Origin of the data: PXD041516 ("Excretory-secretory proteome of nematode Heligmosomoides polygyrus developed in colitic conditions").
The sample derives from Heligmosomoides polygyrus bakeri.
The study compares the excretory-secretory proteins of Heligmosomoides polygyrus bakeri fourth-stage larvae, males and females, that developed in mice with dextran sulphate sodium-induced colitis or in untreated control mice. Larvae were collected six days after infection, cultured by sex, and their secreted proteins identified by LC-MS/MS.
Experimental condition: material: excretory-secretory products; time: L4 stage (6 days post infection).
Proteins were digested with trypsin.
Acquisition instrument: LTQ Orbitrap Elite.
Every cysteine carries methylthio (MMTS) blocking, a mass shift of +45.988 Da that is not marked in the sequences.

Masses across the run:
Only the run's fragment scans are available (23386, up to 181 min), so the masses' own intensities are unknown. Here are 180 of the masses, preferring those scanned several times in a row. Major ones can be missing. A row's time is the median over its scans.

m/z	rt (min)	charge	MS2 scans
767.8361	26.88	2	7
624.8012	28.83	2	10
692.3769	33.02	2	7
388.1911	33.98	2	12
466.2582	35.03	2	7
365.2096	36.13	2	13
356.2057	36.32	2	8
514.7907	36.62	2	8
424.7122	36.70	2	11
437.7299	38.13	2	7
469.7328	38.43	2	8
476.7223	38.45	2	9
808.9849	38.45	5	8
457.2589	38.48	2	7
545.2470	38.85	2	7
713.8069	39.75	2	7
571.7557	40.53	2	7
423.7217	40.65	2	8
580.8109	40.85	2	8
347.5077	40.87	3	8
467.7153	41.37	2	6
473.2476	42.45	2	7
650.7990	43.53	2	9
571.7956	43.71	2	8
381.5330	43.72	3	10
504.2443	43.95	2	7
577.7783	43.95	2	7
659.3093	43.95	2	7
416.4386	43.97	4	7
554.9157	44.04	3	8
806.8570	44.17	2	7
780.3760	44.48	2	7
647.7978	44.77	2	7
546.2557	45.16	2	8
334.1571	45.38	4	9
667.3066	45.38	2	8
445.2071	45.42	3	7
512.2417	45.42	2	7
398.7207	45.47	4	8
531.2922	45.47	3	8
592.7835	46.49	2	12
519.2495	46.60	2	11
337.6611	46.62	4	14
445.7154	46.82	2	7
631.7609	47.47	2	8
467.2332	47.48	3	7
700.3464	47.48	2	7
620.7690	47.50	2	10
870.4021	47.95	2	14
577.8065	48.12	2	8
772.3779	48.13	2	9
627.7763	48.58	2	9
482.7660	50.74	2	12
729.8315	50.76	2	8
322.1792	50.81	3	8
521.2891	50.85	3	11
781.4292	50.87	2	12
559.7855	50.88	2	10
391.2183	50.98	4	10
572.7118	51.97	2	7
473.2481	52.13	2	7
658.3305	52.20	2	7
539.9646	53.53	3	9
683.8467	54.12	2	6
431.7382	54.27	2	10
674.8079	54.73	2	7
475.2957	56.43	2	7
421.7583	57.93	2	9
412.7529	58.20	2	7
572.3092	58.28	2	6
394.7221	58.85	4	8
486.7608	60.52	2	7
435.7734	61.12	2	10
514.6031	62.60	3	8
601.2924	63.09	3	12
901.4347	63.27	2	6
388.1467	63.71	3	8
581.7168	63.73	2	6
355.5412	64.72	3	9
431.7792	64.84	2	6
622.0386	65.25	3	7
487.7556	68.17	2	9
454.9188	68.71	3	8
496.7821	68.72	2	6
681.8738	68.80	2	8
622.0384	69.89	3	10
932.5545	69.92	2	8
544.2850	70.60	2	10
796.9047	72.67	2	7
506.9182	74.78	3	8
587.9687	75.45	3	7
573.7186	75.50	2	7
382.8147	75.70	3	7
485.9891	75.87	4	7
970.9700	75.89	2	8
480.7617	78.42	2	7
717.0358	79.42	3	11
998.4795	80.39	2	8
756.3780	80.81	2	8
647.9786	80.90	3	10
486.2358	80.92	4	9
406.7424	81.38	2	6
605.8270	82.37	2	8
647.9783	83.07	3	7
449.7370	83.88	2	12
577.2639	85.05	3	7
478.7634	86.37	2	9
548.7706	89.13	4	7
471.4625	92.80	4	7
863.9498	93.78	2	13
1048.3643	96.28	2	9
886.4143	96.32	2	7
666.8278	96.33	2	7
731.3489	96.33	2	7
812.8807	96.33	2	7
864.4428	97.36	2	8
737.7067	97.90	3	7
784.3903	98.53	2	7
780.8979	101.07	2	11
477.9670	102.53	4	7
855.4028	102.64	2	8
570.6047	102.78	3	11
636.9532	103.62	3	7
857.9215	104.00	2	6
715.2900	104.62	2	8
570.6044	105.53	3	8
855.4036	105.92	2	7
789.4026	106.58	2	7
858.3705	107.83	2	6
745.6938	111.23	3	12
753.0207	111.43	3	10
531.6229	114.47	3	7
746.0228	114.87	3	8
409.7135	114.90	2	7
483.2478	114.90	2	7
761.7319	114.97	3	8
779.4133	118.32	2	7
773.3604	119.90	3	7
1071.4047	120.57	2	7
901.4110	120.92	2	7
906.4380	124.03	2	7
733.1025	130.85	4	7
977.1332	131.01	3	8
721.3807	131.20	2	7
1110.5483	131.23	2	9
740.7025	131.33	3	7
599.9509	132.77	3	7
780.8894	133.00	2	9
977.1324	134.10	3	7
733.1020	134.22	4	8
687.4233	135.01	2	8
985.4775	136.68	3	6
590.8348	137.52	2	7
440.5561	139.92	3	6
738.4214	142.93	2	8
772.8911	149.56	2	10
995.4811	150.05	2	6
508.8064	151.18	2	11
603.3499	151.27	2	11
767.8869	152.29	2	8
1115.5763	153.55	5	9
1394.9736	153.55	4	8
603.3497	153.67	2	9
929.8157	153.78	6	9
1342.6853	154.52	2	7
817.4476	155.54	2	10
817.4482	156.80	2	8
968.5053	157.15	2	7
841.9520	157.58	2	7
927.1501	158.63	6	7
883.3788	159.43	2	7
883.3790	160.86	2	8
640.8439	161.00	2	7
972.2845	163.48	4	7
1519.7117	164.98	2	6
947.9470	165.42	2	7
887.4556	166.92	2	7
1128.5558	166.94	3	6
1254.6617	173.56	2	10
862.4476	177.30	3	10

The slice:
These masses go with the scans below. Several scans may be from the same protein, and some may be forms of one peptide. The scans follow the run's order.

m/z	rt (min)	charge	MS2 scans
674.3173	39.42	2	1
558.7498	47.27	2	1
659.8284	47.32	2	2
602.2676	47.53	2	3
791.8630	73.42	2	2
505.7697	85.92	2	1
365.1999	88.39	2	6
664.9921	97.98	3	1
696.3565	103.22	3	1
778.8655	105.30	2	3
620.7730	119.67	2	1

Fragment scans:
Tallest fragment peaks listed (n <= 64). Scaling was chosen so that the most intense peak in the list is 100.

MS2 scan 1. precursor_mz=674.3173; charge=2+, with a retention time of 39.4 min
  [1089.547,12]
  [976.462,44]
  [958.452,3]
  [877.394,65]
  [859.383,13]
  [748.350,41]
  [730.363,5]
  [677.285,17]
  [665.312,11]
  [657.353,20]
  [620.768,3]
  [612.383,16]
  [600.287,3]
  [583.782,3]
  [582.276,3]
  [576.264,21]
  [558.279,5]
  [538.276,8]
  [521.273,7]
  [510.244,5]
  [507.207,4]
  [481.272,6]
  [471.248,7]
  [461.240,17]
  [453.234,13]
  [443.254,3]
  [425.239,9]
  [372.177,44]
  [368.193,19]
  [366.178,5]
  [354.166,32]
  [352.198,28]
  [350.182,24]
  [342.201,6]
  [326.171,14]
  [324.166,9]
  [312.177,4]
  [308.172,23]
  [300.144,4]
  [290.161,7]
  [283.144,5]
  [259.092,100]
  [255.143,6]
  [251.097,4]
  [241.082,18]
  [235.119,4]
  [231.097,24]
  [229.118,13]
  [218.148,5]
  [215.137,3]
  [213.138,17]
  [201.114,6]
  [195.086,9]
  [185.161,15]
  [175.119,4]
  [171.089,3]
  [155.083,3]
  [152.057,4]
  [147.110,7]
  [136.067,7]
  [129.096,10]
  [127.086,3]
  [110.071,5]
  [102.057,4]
Likeliest peptide: EEIVEATN(+0.98)GDAAK
Reliability: secure, 99%
Fragment assignments: 147.110 y1, 218.148 y2, 229.118 int VE, 231.097 a2, 241.082 b2-H2O, 259.092 b2, 342.201 int EIV, 354.166 b3-H2O, 372.177 b3, 443.254 a4, 453.234 b4-H2O, 461.240 y5, 471.248 b4, 576.264 y6, 582.276 b5-H2O, 600.287 b5, 665.312 precursor-H2O++, 748.350 y8, 859.383 y9-H2O, 877.394 y9, 958.452 y10-H2O, 976.462 y10, 1089.547 y11

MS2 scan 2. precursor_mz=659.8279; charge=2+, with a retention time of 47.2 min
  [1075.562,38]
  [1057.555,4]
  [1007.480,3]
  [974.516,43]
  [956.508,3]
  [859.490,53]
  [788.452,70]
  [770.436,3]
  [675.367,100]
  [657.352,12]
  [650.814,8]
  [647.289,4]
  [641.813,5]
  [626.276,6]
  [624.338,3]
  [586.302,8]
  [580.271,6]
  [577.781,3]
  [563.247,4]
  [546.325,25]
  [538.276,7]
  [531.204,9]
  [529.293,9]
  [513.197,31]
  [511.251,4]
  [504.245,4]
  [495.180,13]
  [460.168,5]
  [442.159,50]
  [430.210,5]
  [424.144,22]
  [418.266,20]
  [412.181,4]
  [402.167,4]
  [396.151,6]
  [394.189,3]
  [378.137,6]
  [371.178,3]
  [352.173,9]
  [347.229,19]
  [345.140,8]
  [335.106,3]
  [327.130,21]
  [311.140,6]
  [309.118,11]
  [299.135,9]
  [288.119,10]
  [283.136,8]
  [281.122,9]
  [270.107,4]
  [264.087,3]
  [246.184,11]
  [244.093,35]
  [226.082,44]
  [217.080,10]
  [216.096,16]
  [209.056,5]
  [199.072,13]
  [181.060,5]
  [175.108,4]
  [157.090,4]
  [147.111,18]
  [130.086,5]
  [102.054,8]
Likeliest peptide: ENTDAIEQATVK
Reliability: secure, 99%
Fragment assignments: 102.054 a1, 130.086 y1-NH3, 147.111 y1, 199.072 int TD-H2O, 216.096 a2, 217.080 int TD, 226.082 b2-H2O, 244.093 b2, 246.184 y2, 270.107 int TDA-H2O, 288.119 int TDA, 327.130 b3-H2O, 345.140 b3, 347.229 y3, 418.266 y4, 442.159 b4-H2O, 460.168 b4, 513.197 b5-H2O, 529.293 y5-NH3, 531.204 b5, 546.325 y5, 586.302 y11-H2O++, 626.276 b6-H2O, 657.352 y6-H2O, 675.367 y6, 770.436 y7-H2O, 788.452 y7, 859.490 y8, 956.508 y9-H2O, 974.516 y9, 1057.555 y10-H2O, 1075.562 y10

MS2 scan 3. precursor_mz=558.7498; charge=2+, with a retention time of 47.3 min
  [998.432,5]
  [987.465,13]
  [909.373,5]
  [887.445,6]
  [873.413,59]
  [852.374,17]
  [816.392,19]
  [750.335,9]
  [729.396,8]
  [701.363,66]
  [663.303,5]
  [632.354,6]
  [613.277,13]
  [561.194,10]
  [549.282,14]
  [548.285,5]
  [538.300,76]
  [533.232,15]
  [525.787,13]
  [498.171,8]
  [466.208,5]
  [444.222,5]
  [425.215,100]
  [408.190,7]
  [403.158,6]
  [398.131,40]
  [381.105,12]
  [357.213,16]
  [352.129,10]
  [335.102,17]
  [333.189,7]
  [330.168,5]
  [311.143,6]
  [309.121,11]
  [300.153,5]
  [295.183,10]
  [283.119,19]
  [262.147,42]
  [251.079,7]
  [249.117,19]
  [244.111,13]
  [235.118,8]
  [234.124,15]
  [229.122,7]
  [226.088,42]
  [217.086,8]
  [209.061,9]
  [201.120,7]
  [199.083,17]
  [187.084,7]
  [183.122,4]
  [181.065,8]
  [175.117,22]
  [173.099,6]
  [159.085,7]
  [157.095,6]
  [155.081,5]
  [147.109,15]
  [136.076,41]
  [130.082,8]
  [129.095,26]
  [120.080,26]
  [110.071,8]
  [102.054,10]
Likeliest peptide: ENGDYLYSR
Reliability: secure, 99%
Fragment assignments: 102.054 a1, 136.076 imm(Y), 175.117 y1, 398.131 b4-H2O, 408.190 y3-NH3, 425.215 y3, 538.300 y4, 561.194 b5-H2O, 701.363 y5, 816.392 y6, 873.413 y7, 987.465 y8

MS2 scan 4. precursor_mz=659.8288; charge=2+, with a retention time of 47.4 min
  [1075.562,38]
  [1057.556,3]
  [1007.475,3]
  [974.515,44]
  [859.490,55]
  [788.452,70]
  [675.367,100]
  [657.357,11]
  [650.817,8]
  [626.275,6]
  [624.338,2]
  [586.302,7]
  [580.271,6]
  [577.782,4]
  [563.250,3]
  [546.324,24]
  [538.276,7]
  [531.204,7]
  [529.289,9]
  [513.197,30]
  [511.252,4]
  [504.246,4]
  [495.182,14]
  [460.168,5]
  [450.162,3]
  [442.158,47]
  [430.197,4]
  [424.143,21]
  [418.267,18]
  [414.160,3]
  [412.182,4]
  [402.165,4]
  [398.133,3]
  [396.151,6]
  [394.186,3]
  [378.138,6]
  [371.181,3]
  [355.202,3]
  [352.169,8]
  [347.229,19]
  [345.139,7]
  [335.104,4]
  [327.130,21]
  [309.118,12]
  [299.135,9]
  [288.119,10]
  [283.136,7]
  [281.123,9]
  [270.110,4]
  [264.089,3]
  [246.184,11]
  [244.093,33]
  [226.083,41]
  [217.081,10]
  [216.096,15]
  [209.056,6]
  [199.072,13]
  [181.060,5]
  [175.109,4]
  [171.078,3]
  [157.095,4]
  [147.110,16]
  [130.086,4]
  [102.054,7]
The same precursor as scan 2 and at about the same time. Recurring here: that scan's y3, y4, y5, y6, y7, y8, y9 and y10.
Likeliest peptide: ENTDAIEQATVK
Reliability: secure, 99%
Fragment assignments: 102.054 a1, 130.086 y1-NH3, 147.110 y1, 199.072 int TD-H2O, 216.096 a2, 217.081 int TD, 226.083 b2-H2O, 244.093 b2, 246.184 y2, 270.110 int TDA-H2O, 288.119 int TDA, 327.130 b3-H2O, 345.139 b3, 347.229 y3, 402.165 int NTDA, 418.267 y4, 442.158 b4-H2O, 460.168 b4, 513.197 b5-H2O, 531.204 b5, 546.324 y5, 586.302 y11-H2O++, 626.275 b6-H2O, 650.817 precursor-H2O++, 657.357 y6-H2O, 675.367 y6, 788.452 y7, 859.490 y8, 974.515 y9, 1057.556 y10-H2O, 1075.562 y10

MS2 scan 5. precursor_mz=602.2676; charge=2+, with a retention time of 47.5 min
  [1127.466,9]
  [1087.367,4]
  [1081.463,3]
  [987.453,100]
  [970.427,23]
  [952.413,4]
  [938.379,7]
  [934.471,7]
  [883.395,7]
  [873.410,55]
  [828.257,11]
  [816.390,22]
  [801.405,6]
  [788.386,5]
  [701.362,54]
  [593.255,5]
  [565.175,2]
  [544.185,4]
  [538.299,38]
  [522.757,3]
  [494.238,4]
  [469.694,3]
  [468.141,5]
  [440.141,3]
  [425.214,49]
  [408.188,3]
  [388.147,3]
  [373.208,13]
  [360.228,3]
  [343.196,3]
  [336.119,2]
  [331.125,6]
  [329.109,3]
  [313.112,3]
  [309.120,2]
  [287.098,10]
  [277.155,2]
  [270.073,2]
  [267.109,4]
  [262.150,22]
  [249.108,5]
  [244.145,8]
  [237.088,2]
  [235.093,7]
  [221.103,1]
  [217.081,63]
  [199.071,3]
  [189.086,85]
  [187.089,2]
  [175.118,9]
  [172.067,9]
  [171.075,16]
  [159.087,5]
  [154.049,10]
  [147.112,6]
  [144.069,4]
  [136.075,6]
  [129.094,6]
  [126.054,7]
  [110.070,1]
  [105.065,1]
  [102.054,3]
Against scan 3, the neutral mass is about 87.04 Da heavier. Recurring here: that scan's y1, y3, y4, y5, y6, y7 and y8.
Likeliest peptide: SENGDYLYSR
Reliability: secure, 99%
Fragment assignments: 102.054 imm(E), 136.075 imm(Y), 175.118 y1, 189.086 a2, 199.071 b2-H2O, 217.081 b2, 262.150 y2, 277.155 int YL, 287.098 int NGD, 313.112 b3-H2O, 331.125 b3, 336.119 int GDY, 388.147 b4, 408.188 y3-NH3, 425.214 y3, 538.299 y4, 701.362 y5, 816.390 y6, 873.410 y7, 970.427 y8-NH3, 987.453 y8

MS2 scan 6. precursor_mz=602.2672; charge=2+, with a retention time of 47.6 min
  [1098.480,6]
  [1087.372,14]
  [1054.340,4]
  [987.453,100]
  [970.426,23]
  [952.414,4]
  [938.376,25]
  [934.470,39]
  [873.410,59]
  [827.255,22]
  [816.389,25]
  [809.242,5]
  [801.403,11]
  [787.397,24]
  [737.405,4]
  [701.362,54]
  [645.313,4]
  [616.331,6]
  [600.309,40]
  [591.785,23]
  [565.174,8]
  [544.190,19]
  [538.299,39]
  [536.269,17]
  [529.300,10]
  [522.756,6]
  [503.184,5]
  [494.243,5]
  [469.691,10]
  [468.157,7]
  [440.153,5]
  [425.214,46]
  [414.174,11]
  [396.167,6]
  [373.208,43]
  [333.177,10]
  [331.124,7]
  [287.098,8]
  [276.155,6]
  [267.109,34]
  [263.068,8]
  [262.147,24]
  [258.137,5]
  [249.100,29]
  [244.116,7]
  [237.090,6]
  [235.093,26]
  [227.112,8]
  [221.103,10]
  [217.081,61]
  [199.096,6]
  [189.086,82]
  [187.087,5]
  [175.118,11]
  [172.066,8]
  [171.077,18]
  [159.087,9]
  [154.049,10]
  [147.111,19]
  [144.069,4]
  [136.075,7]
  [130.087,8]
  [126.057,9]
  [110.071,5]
The same precursor as scan 5 and at about the same time. The peaks in common include scan 5's b3, y1, y3, y4, y5, y6, y7 and y8.
Likeliest peptide: SENGDYLYSR
Reliability: secure, 99%
Fragment assignments: 136.075 imm(Y), 175.118 y1, 189.086 a2, 217.081 b2, 287.098 int NGD, 331.124 b3, 425.214 y3, 538.299 y4, 701.362 y5, 816.389 y6, 873.410 y7, 970.426 y8-NH3, 987.453 y8, 1098.480 y9-H2O

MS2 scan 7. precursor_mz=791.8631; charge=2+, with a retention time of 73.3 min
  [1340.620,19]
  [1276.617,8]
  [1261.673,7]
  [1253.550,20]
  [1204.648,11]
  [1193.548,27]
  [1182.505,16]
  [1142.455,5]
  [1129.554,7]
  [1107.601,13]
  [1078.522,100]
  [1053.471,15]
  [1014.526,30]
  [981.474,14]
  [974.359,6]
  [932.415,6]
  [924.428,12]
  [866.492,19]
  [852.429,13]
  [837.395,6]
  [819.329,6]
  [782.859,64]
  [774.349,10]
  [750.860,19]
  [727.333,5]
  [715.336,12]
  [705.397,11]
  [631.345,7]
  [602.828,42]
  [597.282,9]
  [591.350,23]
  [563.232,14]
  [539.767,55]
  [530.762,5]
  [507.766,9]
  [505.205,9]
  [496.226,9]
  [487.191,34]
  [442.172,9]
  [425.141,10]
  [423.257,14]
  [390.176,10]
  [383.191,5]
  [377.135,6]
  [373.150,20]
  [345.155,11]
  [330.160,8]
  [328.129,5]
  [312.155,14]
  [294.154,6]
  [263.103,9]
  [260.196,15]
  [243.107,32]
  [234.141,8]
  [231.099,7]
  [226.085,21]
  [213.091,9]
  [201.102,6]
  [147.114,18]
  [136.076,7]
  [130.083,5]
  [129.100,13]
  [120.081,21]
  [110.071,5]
Likeliest peptide: QNFDPEM(+15.99)NPAYLK
Reliability: secure, 99%
Fragment assignments: 120.081 imm(F), 136.076 imm(Y), 147.114 y1, 226.085 b2-NH3, 243.107 b2, 260.196 y2, 263.103 int FD, 373.150 b3-NH3, 390.176 b3, 423.257 y3, 487.191 b4-H2O, 505.205 b4, 507.766 y9-CH4SO++, 530.762 y9-H2O++, 539.767 y9++, 591.350 y5, 597.282 y10++, 705.397 y6, 782.859 precursor-H2O++, 852.429 y7, 974.359 b8-H2O, 981.474 y8, 1014.526 y9-CH4SO, 1078.522 y9, 1129.554 y10-CH4SO, 1142.455 b10-H2O, 1193.548 y10, 1276.617 y11-CH4SO, 1340.620 y11

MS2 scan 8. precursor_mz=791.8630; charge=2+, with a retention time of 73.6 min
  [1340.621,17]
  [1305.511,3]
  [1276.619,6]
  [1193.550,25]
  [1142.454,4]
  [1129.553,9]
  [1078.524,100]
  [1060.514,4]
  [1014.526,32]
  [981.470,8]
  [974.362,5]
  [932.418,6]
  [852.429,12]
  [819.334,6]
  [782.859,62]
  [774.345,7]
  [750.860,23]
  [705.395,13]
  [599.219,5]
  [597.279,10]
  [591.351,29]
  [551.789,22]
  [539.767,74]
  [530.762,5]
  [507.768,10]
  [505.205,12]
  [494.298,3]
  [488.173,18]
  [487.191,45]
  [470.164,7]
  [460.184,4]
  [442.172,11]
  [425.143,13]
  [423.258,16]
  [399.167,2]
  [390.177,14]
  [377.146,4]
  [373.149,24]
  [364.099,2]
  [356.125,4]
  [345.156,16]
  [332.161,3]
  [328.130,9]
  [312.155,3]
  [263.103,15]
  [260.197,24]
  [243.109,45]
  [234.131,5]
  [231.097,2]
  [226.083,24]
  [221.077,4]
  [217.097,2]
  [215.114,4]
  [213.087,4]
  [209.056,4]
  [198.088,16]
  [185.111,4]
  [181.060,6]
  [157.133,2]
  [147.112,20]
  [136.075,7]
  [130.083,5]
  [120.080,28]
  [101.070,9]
The same precursor as scan 7 and at about the same time. The peaks in common include that scan's y6, y7, y8, y9, y9++, y10, y10++ and y11.
Likeliest peptide: QNFDPEM(+15.99)NPAYLK
Reliability: secure, 99%
Fragment assignments: 101.070 a1, 120.080 imm(F), 136.075 imm(Y), 147.112 y1, 213.087 int DP, 215.114 a2, 226.083 b2-NH3, 243.109 b2, 260.197 y2, 263.103 int FD, 332.161 int PAY, 373.149 b3-NH3, 377.146 int NFD, 390.177 b3, 423.258 y3, 487.191 b4-H2O, 488.173 b4-NH3, 494.298 y4, 505.205 b4, 507.768 y9-CH4SO++, 530.762 y9-H2O++, 539.767 y9++, 591.351 y5, 597.279 y10++, 705.395 y6, 782.859 precursor-H2O++, 852.429 y7, 974.362 b8-H2O, 981.470 y8, 1014.526 y9-CH4SO, 1060.514 y9-H2O, 1078.524 y9, 1129.553 y10-CH4SO, 1142.454 b10-H2O, 1193.550 y10, 1276.619 y11-CH4SO, 1305.511 b11-H2O, 1340.621 y11

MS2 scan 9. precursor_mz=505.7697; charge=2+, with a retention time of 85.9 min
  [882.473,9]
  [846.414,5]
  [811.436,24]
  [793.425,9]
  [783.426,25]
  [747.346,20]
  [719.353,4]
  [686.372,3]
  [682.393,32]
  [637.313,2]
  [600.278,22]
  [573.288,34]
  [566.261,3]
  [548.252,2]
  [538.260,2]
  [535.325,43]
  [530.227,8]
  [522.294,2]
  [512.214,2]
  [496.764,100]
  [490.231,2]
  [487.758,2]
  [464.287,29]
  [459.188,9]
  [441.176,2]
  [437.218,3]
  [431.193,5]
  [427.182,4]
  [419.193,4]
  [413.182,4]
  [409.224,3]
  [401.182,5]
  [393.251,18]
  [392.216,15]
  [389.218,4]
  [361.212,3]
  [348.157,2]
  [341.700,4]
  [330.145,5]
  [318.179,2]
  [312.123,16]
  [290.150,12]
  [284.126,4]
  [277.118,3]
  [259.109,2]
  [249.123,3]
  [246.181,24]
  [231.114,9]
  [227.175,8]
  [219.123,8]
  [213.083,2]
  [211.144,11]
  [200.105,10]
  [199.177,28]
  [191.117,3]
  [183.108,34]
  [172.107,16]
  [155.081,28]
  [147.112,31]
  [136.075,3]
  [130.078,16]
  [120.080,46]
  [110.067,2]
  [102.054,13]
Likeliest peptide: QAEFAAFVK
Reliability: secure, 99%
Fragment assignments: 102.054 imm(E), 120.080 imm(F), 147.112 y1, 172.107 a2, 200.105 b2, 246.181 y2, 249.123 int EF-CO, 259.109 int EF-H2O, 277.118 int EF, 290.150 int FAA, 330.145 int AEF-H2O, 341.700 y6++, 348.157 int AEF, 389.218 int AAFV, 393.251 y3, 419.193 int AEFA, 437.218 int FAAF, 459.188 b4-NH3, 464.287 y4, 496.764 precursor-H2O++, 530.227 b5-NH3, 535.325 y5, 600.278 b6-H2O, 682.393 y6, 747.346 b7-H2O, 793.425 y7-H2O, 811.436 y7, 846.414 b8-H2O, 882.473 y8

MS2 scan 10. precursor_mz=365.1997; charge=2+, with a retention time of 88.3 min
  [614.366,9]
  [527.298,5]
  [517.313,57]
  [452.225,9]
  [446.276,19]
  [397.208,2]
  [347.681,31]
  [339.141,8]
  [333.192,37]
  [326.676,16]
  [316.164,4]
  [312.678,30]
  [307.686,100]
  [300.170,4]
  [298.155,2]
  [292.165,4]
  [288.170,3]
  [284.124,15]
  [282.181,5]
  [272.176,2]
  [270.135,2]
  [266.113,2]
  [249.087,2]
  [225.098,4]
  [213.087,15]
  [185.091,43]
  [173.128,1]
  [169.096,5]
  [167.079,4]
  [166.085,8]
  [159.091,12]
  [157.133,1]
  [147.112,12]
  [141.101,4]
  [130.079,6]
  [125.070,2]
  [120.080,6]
Likeliest peptide: none found

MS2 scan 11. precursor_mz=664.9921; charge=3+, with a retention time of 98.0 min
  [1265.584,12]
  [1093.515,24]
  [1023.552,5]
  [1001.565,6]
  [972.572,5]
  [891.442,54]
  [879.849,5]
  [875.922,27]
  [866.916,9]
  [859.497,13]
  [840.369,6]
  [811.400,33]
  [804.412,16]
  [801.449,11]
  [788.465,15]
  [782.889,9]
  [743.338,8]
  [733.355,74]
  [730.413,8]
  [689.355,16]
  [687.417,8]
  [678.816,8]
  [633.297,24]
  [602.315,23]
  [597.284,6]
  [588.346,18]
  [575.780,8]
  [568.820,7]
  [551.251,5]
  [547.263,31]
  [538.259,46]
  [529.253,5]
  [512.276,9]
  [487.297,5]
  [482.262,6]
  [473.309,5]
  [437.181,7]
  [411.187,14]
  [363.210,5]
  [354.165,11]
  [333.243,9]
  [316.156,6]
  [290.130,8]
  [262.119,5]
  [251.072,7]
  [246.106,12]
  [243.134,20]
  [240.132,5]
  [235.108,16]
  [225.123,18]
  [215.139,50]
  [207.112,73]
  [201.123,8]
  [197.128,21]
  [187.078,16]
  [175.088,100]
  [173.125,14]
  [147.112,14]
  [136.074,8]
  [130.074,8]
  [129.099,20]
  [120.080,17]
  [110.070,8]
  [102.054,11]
Likeliest peptide: ELEGVSIDCSLAKPQTEK
Reliability: secure, 99%
Fragment assignments: 102.054 a1, 147.112 y1, 215.139 a2, 225.123 b2-H2O, 243.134 b2, 354.165 b3-H2O, 411.187 b4-H2O, 575.780 y10++, 597.284 b6-H2O, 602.315 y5, 633.297 y11++, 730.413 y6, 733.355 y13++, 782.889 y14++, 801.449 y7, 811.400 y15++, 866.916 y16-H2O++, 875.922 y16++, 1001.565 y9, 1265.584 y11

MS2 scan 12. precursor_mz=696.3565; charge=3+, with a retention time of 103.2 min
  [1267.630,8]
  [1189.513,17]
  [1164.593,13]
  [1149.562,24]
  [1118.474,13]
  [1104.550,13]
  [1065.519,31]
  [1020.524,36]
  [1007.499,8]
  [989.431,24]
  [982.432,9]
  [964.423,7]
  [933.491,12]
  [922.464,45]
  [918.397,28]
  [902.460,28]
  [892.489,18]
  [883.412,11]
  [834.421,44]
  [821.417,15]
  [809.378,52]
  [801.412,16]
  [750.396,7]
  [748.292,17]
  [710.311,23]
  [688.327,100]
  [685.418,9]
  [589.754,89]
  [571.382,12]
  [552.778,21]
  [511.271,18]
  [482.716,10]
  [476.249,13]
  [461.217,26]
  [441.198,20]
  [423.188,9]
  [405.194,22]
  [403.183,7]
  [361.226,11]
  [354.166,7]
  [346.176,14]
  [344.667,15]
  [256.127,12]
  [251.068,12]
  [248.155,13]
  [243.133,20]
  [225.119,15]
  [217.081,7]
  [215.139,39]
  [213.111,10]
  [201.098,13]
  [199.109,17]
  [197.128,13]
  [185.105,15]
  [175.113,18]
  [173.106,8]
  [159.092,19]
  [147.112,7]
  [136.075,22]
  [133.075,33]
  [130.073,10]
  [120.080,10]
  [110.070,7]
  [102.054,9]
Likeliest peptide: HAEGVTDVIVYTIPDATER isolated at M+1
Reliability: probable, 90%
Fragment assignments: 102.054 imm(E), 110.070 imm(H), 136.075 imm(Y), 344.667 y6++, 405.194 b8++, 476.249 y4, 511.271 b10++, 688.327 y6, 710.311 b7, 801.412 y7, 809.378 b8, 902.460 y8, 922.464 b9, 1065.519 y9, 1164.593 y10, 1267.630 b12-H2O

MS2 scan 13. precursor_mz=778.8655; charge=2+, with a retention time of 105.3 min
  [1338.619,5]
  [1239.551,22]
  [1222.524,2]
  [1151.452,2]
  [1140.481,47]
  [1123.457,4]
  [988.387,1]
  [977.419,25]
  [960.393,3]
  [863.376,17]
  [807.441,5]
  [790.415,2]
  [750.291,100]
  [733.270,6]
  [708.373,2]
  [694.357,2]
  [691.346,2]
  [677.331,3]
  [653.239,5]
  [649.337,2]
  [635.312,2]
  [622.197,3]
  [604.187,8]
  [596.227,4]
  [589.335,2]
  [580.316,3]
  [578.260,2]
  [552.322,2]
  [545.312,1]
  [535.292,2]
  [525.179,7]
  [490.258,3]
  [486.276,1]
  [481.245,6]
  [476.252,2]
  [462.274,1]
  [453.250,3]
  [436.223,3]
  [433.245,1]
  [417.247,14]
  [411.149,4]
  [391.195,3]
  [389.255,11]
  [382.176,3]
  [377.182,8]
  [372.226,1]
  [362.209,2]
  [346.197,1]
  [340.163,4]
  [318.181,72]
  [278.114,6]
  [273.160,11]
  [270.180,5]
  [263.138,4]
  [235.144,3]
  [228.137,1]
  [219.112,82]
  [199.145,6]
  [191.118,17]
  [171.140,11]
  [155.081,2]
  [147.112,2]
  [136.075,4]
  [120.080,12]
Likeliest peptide: FAVVYNLPGANCDK
Reliability: secure, 99%
Fragment assignments: 120.080 imm(F), 136.075 imm(Y), 147.112 y1, 155.081 int PG, 191.118 a2, 199.145 int VV, 219.112 b2, 235.144 int VY-CO, 263.138 int VY, 270.180 int AVV, 278.114 int YN, 318.181 b3, 340.163 int PGAN, 362.209 int VVY, 377.182 int VYN, 389.255 a4, 391.195 int YNL, 417.247 b4, 433.245 int AVVY, 476.252 int VVYN, 525.179 y4, 552.322 a5, 580.316 b5, 604.187 int PGANCD, 653.239 y6, 677.331 b6-NH3, 694.357 b6, 733.270 y7-NH3, 750.291 y7, 790.415 b7-NH3, 807.441 b7, 863.376 y8, 960.393 y9-NH3, 977.419 y9, 1123.457 y10-NH3, 1140.481 y10, 1222.524 y11-NH3, 1239.551 y11, 1338.619 y12

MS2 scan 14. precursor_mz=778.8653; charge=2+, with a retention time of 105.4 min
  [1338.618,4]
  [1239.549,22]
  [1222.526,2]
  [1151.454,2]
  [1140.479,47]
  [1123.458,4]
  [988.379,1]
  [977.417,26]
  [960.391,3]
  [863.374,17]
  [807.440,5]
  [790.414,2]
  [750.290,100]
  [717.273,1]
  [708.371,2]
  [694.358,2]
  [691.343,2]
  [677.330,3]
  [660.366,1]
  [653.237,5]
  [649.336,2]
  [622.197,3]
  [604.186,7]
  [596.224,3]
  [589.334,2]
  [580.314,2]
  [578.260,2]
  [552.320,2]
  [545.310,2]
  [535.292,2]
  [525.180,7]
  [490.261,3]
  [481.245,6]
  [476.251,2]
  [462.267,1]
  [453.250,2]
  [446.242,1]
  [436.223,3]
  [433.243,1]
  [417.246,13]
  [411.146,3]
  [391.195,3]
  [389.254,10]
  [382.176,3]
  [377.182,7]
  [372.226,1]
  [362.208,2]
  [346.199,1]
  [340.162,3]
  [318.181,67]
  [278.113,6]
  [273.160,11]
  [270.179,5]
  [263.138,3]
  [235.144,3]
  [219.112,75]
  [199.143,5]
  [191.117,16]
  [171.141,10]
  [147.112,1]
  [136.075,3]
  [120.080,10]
The same precursor as scan 13 and at about the same time. Recurring here: scan 13's y4, y6, y7, y8, y9, y10, y11 and y12.
Likeliest peptide: FAVVYNLPGANCDK
Reliability: secure, 99%
Fragment assignments: 120.080 imm(F), 136.075 imm(Y), 147.112 y1, 191.117 a2, 199.143 int VV, 219.112 b2, 235.144 int VY-CO, 263.138 int VY, 270.179 int AVV, 278.113 int YN, 318.181 b3, 340.162 int PGAN, 362.208 int VVY, 377.182 int VYN, 389.254 a4, 391.195 int YNL, 417.246 b4, 433.243 int AVVY, 476.251 int VVYN, 525.180 y4, 552.320 a5, 580.314 b5, 604.186 int PGANCD, 653.237 y6, 677.330 b6-NH3, 694.358 b6, 750.290 y7, 790.414 b7-NH3, 807.440 b7, 863.374 y8, 960.391 y9-NH3, 977.417 y9, 1123.458 y10-NH3, 1140.479 y10, 1222.526 y11-NH3, 1239.549 y11, 1338.618 y12

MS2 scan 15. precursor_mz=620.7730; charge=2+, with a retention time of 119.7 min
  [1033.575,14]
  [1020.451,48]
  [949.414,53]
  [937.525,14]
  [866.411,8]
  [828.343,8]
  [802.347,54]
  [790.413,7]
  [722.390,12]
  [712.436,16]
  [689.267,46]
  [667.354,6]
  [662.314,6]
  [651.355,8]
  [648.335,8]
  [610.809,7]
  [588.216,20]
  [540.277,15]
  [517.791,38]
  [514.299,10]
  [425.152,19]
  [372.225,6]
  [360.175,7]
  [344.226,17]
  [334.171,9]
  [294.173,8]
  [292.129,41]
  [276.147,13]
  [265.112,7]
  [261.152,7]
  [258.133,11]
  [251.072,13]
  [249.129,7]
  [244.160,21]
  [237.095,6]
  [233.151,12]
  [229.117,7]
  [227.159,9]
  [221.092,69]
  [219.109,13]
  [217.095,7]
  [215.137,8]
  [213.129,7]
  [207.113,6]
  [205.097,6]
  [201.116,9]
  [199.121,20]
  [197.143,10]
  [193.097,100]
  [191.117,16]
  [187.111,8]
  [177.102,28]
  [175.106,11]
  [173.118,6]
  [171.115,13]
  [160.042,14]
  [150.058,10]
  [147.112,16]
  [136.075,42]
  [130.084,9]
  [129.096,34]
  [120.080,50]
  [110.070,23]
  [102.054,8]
Likeliest peptide: GYAFLTYCEK
Reliability: secure, 99%
Fragment assignments: 102.054 imm(E), 120.080 imm(F), 130.084 y1-NH3, 136.075 imm(Y), 147.112 y1, 193.097 a2, 215.137 int LT, 221.092 b2, 292.129 b3, 425.152 y3, 588.216 y4, 689.267 y5, 802.347 y6, 949.414 y7, 1020.451 y8

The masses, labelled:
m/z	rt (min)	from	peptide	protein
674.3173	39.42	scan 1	EEIVEATN(+0.98)GDAAK	HnRNP-R, Q splicing factor family (A0A183GE35)
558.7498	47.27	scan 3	ENGDYLYSR	Salivary lipocalin (A0A183FWN8)
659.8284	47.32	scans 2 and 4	ENTDAIEQATVK	Cystatin domain-containing protein (A0A183FZQ5)
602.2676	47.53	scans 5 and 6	SENGDYLYSR	Salivary lipocalin (A0A183FWN8)
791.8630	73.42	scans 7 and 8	QNFDPEM(+15.99)NPAYLK	Cystatin domain-containing protein (A0A183FZQ5)
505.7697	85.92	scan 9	QAEFAAFVK	Salivary lipocalin (A0A183FWN8)
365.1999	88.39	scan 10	not assigned	-
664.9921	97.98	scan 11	ELEGVSIDCSLAKPQTEK	HnRNP-R, Q splicing factor family (A0A183GE35)
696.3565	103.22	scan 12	HAEGVTDVIVYTIPDATER isolated at M+1	HnRNP-R, Q splicing factor family (A0A183GE35)
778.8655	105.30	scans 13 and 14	FAVVYNLPGANCDK	Cystatin domain-containing protein (A0A183FZQ5)
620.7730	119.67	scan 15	GYAFLTYCEK	HnRNP-R, Q splicing factor family (A0A183GE35)

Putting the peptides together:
- Scans 1, 11, 12 and 15: 4 peptides of HnRNP-R, Q splicing factor family (HPBE_LOCUS20558, A0A183GE35). These scans cover residues 15-27, 229-238, 291-309 and 422-439 of its 586 residues.
- Scans 2, 4, 7, 8, 13 and 14: 3 peptides of Cystatin domain-containing protein (HPBE_LOCUS14259, A0A183FZQ5). These scans cover residues 52-64, 96-109 and 119-130 of its 139 residues.
- Scans 3, 5, 6 and 9: 3 peptides of Salivary lipocalin (HPBE_LOCUS12872, A0A183FWN8). These scans cover residues 27-35 and 56-65 of its 138 residues.